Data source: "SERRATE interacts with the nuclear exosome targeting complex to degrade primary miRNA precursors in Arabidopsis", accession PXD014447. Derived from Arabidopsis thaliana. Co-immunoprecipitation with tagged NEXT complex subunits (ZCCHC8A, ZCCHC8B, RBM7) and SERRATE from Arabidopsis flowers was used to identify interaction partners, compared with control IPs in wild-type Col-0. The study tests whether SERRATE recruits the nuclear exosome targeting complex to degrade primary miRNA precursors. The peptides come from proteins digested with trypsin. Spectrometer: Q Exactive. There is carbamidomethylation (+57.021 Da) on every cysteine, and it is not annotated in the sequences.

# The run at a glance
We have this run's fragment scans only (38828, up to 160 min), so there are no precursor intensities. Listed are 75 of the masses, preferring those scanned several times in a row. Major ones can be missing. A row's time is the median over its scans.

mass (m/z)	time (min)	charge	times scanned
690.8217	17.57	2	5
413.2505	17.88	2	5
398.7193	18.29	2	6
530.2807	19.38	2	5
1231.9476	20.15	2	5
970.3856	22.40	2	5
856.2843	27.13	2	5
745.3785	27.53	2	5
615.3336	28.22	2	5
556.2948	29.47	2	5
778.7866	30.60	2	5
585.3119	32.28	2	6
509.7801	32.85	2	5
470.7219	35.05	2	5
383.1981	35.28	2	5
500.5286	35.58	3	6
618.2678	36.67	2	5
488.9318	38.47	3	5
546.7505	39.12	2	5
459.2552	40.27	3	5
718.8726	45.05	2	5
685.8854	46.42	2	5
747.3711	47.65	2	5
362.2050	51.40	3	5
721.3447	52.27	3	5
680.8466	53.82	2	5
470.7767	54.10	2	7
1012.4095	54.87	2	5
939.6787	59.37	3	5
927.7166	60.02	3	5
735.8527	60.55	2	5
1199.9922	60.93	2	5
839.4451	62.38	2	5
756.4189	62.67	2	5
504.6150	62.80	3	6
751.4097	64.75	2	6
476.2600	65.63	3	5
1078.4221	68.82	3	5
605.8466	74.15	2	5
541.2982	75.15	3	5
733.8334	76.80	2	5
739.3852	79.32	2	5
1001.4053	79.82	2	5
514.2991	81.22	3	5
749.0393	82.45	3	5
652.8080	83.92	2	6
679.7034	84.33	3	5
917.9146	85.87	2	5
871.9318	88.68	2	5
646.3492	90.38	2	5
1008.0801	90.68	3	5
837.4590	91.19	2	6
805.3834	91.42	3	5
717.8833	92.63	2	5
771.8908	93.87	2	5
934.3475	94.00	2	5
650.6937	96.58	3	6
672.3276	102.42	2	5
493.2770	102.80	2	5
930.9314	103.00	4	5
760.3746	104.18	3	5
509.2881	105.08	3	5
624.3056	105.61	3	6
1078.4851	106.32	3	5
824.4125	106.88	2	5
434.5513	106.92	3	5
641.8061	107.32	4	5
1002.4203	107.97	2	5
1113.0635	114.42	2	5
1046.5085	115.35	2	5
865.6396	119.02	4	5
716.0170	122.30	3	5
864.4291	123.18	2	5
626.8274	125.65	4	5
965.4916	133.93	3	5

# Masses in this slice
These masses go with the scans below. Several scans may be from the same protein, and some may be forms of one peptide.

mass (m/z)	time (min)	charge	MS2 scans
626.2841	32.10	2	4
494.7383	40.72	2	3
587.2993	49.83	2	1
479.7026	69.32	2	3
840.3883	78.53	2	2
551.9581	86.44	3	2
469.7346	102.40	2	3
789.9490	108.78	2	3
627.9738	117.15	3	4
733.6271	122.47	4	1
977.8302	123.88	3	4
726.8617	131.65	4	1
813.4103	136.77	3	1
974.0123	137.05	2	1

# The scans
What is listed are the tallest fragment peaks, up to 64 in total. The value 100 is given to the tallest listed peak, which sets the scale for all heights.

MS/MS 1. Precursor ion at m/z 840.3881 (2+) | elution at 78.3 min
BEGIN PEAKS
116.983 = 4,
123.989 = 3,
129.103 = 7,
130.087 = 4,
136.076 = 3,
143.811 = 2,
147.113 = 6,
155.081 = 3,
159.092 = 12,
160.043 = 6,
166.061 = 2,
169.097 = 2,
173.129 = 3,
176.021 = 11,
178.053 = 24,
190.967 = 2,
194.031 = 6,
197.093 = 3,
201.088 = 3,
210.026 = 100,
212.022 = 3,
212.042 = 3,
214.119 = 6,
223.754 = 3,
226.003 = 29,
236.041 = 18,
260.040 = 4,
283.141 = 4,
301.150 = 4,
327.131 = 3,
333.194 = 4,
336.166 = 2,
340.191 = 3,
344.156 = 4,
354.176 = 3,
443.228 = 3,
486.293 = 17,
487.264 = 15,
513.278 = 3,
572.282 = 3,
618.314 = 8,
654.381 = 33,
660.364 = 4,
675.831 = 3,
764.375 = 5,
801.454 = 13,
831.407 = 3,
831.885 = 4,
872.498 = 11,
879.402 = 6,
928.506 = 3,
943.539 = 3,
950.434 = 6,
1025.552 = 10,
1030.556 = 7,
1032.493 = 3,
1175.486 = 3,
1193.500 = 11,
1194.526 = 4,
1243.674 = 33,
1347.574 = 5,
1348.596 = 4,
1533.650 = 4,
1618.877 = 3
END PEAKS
Interpretation: AEEDLRDNYSPGWK [0.90]
Fragment assignments: y4+ at 487.26; Imm-W at 159.09; b10+ at 1193.50; y10++ at 618.31; y1-H2O+ at 129.10; y1+ at 147.11; b12+ at 1347.57; y2+ at 333.19; b13+ at 1533.65; y1-NH3+ at 130.09; parent-NH3++ at 831.89; b2+ at 201.09; Imm-Y at 136.08; b10-H2O+ at 1175.49; y11++ at 675.83

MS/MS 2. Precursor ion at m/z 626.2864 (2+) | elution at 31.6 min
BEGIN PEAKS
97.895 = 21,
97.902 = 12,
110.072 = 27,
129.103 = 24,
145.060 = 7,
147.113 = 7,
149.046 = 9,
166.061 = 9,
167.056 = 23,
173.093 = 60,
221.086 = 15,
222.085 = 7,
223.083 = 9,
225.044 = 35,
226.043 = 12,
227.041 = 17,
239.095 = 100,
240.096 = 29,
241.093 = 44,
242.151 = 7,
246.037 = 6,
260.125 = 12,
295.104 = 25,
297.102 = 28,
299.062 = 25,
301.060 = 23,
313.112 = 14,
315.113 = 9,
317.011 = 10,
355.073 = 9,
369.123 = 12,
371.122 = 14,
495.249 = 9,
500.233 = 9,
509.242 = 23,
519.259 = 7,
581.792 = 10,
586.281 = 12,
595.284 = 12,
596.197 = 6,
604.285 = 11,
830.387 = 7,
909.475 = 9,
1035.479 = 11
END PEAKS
Interpretation: not identified

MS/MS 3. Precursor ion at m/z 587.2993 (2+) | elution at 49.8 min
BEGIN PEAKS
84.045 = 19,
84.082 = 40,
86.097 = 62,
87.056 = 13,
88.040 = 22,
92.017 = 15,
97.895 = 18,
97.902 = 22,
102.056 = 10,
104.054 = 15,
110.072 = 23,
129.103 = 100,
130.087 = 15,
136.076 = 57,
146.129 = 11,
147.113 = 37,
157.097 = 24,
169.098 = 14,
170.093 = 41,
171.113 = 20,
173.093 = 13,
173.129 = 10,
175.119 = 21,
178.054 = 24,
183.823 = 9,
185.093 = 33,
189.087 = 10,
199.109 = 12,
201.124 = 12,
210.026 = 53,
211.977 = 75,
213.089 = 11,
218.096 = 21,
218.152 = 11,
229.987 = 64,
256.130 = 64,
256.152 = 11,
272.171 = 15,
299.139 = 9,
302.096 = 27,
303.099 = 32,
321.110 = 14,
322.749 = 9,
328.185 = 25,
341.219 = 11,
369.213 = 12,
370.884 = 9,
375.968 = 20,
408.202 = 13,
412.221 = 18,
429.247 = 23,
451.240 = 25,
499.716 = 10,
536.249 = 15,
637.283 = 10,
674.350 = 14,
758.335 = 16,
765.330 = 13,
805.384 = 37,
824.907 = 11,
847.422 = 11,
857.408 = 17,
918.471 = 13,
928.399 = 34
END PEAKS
Interpretation: SPAIMSASPGQK [0.99]
Fragment assignments: y1-H2O+ at 129.10; b3+ at 256.13; Imm-L/I at 86.10; Imm-K-NH3 at 84.08; y8+ at 805.38; y1+ at 147.11; b2+ at 185.09; a2+ at 157.10; y4+ at 429.25; Imm-Q-NH3 at 84.05; y4-NH3+ at 412.22; Imm-M at 104.05; y1-NH3+ at 130.09; y7+ at 674.35; y9+ at 918.47; b4+ at 369.21; a4+ at 341.22

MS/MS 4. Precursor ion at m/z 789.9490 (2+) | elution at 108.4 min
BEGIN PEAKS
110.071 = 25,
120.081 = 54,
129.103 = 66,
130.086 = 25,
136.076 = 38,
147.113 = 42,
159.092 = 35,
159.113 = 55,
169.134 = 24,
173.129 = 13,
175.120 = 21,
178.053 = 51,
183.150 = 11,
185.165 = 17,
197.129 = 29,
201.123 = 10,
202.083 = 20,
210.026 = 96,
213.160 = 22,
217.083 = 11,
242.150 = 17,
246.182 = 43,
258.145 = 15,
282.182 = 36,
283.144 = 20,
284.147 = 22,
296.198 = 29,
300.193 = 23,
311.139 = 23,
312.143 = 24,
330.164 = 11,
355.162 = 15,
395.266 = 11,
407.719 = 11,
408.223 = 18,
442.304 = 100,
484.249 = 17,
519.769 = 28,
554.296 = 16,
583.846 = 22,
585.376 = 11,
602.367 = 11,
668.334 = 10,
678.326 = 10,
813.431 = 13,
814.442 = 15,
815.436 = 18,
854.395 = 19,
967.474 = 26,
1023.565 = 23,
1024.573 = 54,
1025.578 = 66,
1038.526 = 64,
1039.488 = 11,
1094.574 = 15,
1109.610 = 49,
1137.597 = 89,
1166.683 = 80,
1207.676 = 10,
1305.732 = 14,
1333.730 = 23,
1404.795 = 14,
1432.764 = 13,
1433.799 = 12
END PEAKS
Interpretation: RIYEEYLAVPVVK [0.99]
Fragment assignments: y4+ at 442.30; b9+ at 1137.60; y1-H2O+ at 129.10; b8+ at 1038.53; y2+ at 246.18; y1+ at 147.11; Imm-Y at 136.08; int. VPV at 296.20; b8++ at 519.77; y1-NH3+ at 130.09; b11+ at 1333.73; b6+ at 854.40; b7++ at 484.25; y12-H2O+ at 1404.80; int. VPVV at 395.27

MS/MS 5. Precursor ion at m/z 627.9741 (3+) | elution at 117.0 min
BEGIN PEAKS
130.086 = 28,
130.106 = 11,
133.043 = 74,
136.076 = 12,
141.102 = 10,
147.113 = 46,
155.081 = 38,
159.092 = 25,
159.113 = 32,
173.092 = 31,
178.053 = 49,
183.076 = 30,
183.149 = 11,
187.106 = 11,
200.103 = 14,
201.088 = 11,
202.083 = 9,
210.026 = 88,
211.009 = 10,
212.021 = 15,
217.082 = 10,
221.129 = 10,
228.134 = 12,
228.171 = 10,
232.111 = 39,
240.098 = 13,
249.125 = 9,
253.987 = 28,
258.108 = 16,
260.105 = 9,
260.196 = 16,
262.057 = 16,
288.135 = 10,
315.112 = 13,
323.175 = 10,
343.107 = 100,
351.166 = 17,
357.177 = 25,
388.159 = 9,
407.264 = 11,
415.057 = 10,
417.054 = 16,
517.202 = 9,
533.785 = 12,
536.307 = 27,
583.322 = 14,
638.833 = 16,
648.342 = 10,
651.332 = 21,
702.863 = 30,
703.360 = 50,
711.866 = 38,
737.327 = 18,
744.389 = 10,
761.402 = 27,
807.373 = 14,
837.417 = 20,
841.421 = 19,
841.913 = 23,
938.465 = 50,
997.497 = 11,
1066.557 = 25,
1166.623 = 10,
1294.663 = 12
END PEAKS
Interpretation: EACVQEVKTWDEFIK [0.99]
Fragment assignments: b3-H2O+ at 343.11; Imm-C(cam) at 133.04; y11-NH3++ at 703.36; y7+ at 938.47; y1+ at 147.11; int. CV-CO at 232.11; y11++ at 711.87; a2+ at 173.09; y11-H2O++ at 702.86; b2-H2O+ at 183.08; y1-NH3+ at 130.09; y12++ at 761.40; y4+ at 536.31; Imm-W at 159.09; int. VQE at 357.18; y8+ at 1066.56; y5+ at 651.33; y6+ at 837.42; y13++ at 841.42; int. QE at 258.11; y2+ at 260.20; y10-H2O++ at 638.83; y9++ at 583.32; int. QE-H2O at 240.10; y8++ at 533.79; int. VQ at 228.13; y10+ at 1294.66; y3+ at 407.26; b2+ at 201.09; int. TW at 288.14; int. VK at 228.17; int. CV at 260.11

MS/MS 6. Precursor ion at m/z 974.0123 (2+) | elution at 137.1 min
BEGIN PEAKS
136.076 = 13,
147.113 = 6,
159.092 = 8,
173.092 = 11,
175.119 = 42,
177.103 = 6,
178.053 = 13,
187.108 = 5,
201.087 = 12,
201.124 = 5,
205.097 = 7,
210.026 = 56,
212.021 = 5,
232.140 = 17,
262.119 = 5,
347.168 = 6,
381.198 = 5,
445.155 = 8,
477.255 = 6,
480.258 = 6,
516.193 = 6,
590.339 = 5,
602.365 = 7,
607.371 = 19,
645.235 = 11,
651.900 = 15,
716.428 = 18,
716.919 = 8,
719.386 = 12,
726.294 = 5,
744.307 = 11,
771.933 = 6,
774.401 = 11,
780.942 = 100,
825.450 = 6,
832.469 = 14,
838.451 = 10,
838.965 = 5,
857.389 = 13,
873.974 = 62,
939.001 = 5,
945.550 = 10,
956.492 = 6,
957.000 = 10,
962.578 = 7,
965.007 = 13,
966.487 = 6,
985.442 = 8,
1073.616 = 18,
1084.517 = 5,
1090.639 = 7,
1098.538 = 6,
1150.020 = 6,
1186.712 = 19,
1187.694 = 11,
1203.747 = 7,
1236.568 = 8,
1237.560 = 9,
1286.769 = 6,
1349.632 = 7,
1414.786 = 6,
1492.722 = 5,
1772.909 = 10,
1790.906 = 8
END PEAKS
Interpretation: AEADEEVLQILELYRR [0.99]
Fragment assignments: y12++ at 780.94; y14++ at 873.97; y1+ at 175.12; y4+ at 607.37; y11++ at 716.43; y8-NH3+ at 1073.62; y10++ at 651.90; y6-NH3+ at 832.47; parent-H2O++ at 965.01; b8+ at 857.39; Imm-Y at 136.08; b2+ at 201.09; y5-NH3+ at 719.39; b6+ at 645.24; a2+ at 173.09; b7+ at 744.31; y7-NH3+ at 945.55; y13++ at 838.45; b15+ at 1772.91; b9+ at 985.44; int. EADE at 445.16; y7+ at 962.58; y9++ at 602.37; y8+ at 1090.64; y12-H2O++ at 771.93; b10+ at 1098.54; b5+ at 516.19; y3-NH3+ at 477.26; b7-H2O+ at 726.29; y4-NH3+ at 590.34

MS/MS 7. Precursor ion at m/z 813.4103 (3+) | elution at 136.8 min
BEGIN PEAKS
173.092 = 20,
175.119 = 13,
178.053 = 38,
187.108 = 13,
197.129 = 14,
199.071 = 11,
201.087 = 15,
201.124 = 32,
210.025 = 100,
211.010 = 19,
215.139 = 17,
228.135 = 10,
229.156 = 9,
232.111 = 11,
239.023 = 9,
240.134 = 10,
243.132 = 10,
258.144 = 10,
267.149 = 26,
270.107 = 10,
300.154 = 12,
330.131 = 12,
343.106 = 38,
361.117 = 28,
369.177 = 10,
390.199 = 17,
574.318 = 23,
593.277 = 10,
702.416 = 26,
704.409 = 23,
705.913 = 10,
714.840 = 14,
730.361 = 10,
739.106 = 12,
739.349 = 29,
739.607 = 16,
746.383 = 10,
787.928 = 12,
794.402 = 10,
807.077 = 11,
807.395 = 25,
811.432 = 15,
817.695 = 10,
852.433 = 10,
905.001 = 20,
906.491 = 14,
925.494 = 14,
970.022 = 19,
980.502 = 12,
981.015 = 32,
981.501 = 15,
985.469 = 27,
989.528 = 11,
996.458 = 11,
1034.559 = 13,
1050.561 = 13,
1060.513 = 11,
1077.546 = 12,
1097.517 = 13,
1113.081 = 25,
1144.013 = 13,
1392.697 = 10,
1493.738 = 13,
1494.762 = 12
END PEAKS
Interpretation: EACVQEVKTWDEFIKALNEK isolated at M+1 [0.99]
Fragment assignments: b3-H2O+ at 343.11; y16-NH3++ at 981.02; b3+ at 361.12; y6+ at 702.42; parent-NH3+++ at 807.40; y5+ at 574.32; a2+ at 173.09; y3+ at 390.20; b2+ at 201.09; y13++ at 811.43; y15++ at 925.49; y16-H2O++ at 980.50; y16++ at 989.53; parent-H2O+++ at 807.08; y11+ at 1392.70; y2-H2O+ at 258.14; y18+++ at 746.38

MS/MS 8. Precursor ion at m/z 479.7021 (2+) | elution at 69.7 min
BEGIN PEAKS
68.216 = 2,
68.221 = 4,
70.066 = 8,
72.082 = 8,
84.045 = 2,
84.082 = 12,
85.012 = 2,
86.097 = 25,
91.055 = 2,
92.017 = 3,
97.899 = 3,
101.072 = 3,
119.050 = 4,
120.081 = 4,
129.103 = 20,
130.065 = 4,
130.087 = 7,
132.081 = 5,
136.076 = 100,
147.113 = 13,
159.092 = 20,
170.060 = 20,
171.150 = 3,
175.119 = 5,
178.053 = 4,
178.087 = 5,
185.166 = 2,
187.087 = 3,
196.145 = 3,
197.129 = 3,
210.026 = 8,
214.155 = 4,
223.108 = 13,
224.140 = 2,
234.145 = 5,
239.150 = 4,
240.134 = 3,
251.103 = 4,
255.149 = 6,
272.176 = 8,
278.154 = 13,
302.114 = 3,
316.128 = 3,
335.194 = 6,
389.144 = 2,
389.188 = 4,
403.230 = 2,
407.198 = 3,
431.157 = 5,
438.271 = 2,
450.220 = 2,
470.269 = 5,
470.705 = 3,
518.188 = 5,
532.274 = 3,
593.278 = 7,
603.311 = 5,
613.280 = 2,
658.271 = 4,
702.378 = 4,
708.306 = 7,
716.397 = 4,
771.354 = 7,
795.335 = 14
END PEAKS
Interpretation: YSDWEMK [0.99]
Fragment assignments: Imm-Y at 136.08; y1-H2O+ at 129.10; Imm-W at 159.09; y6+ at 795.34; a2+ at 223.11; y2+ at 278.15; y1+ at 147.11; Imm-K-NH3 at 84.08; y1-NH3+ at 130.09; y5+ at 708.31; y4+ at 593.28; int. SDWE at 518.19; int. DWE at 431.16; b2+ at 251.10; y3-H2O+ at 389.19; int. WE at 316.13; y3+ at 407.20; int. DW at 302.11; int. SDW at 389.14; Imm-E-H2O at 84.05

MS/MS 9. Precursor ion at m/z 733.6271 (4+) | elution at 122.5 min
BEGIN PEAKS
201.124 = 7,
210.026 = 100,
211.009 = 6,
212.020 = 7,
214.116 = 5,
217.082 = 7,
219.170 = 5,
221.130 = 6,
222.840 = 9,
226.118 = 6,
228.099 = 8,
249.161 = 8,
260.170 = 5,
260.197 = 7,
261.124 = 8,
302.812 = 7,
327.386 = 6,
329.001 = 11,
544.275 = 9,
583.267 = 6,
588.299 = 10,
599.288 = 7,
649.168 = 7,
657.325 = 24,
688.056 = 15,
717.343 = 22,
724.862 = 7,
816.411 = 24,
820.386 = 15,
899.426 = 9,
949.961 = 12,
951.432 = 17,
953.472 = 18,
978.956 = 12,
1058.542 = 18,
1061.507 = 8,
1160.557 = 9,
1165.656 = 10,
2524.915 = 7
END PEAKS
Interpretation: SGKSDLEVPIAIRPTSETVMYPYYSK [0.90]
Fragment assignments: y5+ at 657.33; b8+ at 816.41; b7+ at 717.34; y16++ at 953.47; y18++ at 1058.54; y7+ at 951.43; y6+ at 820.39; b6+ at 588.30

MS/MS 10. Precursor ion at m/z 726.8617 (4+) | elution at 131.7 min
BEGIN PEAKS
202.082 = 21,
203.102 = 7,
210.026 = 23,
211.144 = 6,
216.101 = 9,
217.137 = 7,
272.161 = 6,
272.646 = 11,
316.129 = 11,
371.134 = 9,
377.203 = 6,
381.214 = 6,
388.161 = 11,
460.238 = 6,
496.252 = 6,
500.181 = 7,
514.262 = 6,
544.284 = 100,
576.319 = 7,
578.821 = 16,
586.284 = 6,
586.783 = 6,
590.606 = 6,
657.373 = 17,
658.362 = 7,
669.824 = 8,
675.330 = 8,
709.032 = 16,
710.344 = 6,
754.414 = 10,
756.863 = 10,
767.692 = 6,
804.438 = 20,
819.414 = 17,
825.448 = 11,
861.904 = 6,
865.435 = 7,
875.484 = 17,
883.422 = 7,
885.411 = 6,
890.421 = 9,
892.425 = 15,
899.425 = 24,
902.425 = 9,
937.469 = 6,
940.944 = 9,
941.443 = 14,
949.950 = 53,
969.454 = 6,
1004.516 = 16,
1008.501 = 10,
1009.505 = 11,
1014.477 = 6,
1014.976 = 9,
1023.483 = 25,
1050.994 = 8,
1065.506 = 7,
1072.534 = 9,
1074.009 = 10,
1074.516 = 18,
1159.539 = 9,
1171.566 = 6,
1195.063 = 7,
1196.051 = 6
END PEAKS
Interpretation: GMKSENEKFAGGLYTTSVEAFIPNTGR [0.90]
Fragment assignments: y5+ at 544.28; y7+ at 804.44; y6+ at 657.37; y9+ at 1004.52; b17-H2O++ at 892.43; y5++ at 272.65; b14++ at 756.86; b13++ at 675.33; b20++ at 1050.99
Probable second peptide in the scan: SNWEAGNTFTCSVLHEGLHNHHTEK, 4+, precursor 727.08. Ions: b2+ at 202.08; y3+ at 377.20; b3+ at 388.16; y4+ at 514.26; y7+ at 902.43; y9+ at 1072.53

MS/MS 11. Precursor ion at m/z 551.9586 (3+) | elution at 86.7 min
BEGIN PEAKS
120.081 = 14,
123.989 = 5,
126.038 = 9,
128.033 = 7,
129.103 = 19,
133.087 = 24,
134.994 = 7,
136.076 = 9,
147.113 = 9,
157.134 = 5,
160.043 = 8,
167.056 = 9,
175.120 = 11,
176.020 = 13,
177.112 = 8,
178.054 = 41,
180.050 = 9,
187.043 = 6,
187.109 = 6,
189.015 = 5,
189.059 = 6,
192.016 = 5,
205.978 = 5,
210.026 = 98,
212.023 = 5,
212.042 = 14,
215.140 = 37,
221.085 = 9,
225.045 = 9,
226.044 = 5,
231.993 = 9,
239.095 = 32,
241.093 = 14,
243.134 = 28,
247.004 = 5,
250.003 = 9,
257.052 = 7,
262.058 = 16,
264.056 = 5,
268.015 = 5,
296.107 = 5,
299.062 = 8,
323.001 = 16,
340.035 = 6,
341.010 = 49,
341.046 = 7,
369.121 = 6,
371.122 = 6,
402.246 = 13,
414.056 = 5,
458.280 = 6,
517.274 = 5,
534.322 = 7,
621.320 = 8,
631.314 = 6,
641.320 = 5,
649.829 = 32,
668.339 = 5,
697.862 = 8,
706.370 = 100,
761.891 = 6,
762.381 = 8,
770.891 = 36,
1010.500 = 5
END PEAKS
Interpretation: IEIGPRDLENDQVR [0.99]
Fragment assignments: y12++ at 706.37; a2+ at 215.14; y13++ at 770.89; y11++ at 649.83; b2+ at 243.13; y3+ at 402.25; y1+ at 175.12; y12-NH3++ at 697.86; y10++ at 621.32; y13-NH3++ at 762.38; y5+ at 631.31; y13-H2O++ at 761.89; y11-NH3++ at 641.32; y4+ at 517.27

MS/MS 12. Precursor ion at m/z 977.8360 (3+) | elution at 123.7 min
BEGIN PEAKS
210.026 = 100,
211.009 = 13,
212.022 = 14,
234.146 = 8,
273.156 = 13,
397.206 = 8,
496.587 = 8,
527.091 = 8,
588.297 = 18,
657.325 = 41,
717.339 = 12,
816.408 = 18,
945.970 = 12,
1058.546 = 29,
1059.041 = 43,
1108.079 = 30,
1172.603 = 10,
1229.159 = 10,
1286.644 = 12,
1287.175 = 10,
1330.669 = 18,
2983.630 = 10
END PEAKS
Same neutral mass as scan 9, at another charge. Recurring here: scan 9's b6+, b7+, b8+, y5+ and y18++.
Interpretation: SGKSDLEVPIAIRPTSETVMYPYYSK [0.90]
Fragment assignments: y18++ 13C at 1059.04; y5+ at 657.33; y19++ at 1108.08; y18++ at 1058.55; b8+ at 816.41; b6+ at 588.30; b3+ at 273.16; y22++ at 1286.64; b7+ at 717.34; y20++ at 1172.60; y21++ at 1229.16; y2+ at 234.15; y3+ at 397.21

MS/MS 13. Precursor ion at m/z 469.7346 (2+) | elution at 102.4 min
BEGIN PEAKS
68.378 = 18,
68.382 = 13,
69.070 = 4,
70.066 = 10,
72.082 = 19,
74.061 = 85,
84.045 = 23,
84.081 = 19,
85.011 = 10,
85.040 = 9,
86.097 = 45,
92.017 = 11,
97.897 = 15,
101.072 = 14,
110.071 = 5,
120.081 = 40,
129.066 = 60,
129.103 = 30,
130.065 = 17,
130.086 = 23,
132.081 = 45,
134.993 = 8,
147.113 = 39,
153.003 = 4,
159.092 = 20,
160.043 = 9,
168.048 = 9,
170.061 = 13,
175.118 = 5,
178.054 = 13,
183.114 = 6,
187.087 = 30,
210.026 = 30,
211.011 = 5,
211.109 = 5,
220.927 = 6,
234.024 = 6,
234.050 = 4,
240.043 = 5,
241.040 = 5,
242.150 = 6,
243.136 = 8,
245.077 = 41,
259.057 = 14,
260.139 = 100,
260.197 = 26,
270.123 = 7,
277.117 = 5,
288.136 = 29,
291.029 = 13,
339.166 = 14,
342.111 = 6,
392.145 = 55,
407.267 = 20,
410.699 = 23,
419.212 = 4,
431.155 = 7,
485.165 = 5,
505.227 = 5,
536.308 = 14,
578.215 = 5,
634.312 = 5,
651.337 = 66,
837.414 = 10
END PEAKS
Relative to scan 5, this peptide measures about 943.45 Da lighter. The peaks in common include scan 5's y1+, y2+, y3+, y4+, y5+ and y6+.
Interpretation: TWDEFIK [0.99]
Fragment assignments: a2+ at 260.14; a1+ at 74.06; y5+ at 651.34; int. DEF at 392.15; Imm-L/I at 86.10; int. DE at 245.08; Imm-F at 120.08; y1+ at 147.11; y1-H2O+ at 129.10; b2+ at 288.14; y2+ at 260.20; Imm-E-H2O at 84.05; y6-NH3++ at 410.70; y1-NH3+ at 130.09; y3+ at 407.27; Imm-W at 159.09; Imm-K-NH3 at 84.08; y4+ at 536.31; y6+ at 837.41; b2-H2O+ at 270.12; int. WDE at 431.16; int. DEFI at 505.23; int. EF at 277.12; y5-NH3+ at 634.31; y6++ at 419.21

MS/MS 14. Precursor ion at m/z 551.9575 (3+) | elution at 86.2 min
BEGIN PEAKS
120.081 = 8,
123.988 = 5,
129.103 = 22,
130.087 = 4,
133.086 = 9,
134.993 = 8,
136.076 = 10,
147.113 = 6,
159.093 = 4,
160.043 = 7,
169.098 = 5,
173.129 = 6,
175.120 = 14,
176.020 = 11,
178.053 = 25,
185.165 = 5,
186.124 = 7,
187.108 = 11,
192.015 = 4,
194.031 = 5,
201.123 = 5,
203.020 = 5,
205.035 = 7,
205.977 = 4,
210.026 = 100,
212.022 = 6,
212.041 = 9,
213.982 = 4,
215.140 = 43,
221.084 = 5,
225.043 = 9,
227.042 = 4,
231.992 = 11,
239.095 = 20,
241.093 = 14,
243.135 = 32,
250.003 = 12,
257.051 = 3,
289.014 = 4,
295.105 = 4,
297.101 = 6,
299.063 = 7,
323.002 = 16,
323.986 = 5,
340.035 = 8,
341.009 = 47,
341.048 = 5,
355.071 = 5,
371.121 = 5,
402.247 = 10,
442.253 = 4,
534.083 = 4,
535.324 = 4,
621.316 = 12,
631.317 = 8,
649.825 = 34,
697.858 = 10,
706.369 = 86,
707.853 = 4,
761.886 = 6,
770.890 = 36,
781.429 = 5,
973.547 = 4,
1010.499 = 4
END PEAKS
Same precursor as scan 11 and at about the same time. Recurring here: that scan's b2+, y1+, y3+, y5+, y10++, y11++, y12++ and y13++.
Interpretation: IEIGPRDLENDQVR [0.99]
Fragment assignments: y12++ at 706.37; a2+ at 215.14; y13++ at 770.89; y11++ at 649.83; b2+ at 243.14; y1+ at 175.12; y10++ at 621.32; y12-NH3++ at 697.86; y3+ at 402.25; y5+ at 631.32; y13-H2O++ at 761.89; b7+ at 781.43

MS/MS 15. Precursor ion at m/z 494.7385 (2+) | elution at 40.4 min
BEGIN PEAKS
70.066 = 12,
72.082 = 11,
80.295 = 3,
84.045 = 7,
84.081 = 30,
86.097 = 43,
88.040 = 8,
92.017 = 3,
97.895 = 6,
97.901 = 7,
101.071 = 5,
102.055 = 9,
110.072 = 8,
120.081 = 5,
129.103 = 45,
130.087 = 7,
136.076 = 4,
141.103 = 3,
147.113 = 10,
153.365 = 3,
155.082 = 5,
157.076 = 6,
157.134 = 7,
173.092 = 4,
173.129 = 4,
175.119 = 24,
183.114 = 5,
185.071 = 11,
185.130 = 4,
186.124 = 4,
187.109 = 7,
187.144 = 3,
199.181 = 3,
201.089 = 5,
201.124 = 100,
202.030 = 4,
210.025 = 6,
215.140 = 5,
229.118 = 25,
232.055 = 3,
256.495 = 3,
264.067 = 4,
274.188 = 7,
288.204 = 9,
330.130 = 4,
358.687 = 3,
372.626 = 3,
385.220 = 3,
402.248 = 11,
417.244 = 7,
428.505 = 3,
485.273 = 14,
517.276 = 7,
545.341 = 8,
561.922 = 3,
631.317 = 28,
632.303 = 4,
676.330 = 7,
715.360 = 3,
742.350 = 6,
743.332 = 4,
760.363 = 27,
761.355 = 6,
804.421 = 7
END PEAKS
Compared with scan 14, this peptide measures about 665.39 Da lighter. The peaks in common include that scan's y1+, y3+ and y5+.
Interpretation: DLENDQVR [0.99]
Fragment assignments: a2+ at 201.12; Imm-L/I at 86.10; y5+ at 631.32; y6+ at 760.36; b2+ at 229.12; y1+ at 175.12; Imm-V at 72.08; y3+ at 402.25; Imm-E at 102.06; a1+ at 88.04; y4+ at 517.28; Imm-E-H2O at 84.05; y2+ at 274.19; y6-H2O+ at 742.35; Imm-Q at 101.07; y6-NH3+ at 743.33; y3-NH3+ at 385.22

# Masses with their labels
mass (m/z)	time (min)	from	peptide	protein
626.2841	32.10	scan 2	unlabelled	-
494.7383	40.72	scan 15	DLENDQVR	At3g62120
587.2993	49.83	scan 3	SPAIMSASPGQK	-
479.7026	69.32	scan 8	YSDWEMK	At3g62120
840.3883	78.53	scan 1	AEEDLRDNYSPGWK	At3g62120
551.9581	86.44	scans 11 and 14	IEIGPRDLENDQVR	At3g62120
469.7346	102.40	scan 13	TWDEFIK	At3g62120
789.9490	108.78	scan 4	RIYEEYLAVPVVK	At3g62120
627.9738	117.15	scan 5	EACVQEVKTWDEFIK	At3g62120
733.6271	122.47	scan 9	SGKSDLEVPIAIRPTSETVMYPYYSK	At3g62120
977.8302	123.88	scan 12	SGKSDLEVPIAIRPTSETVMYPYYSK	At3g62120
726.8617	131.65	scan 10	GMKSENEKFAGGLYTTSVEAFIPNTGR	At3g62120
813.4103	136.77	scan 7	EACVQEVKTWDEFIKALNEK isolated at M+1	At3g62120
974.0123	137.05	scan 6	AEADEEVLQILELYRR	At3g62120

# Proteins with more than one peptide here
- Scans 1, 4, 5, 6, 7, 8, 9, 10, 11, 12, 13, 14 and 15: 11 peptides of Proline--tRNA ligase, cytoplasmic (At3g62120, Q9M1R2). These scans cover residues 140-165, 213-267, 368-388, 394-407 and 448-467 of its 530 residues.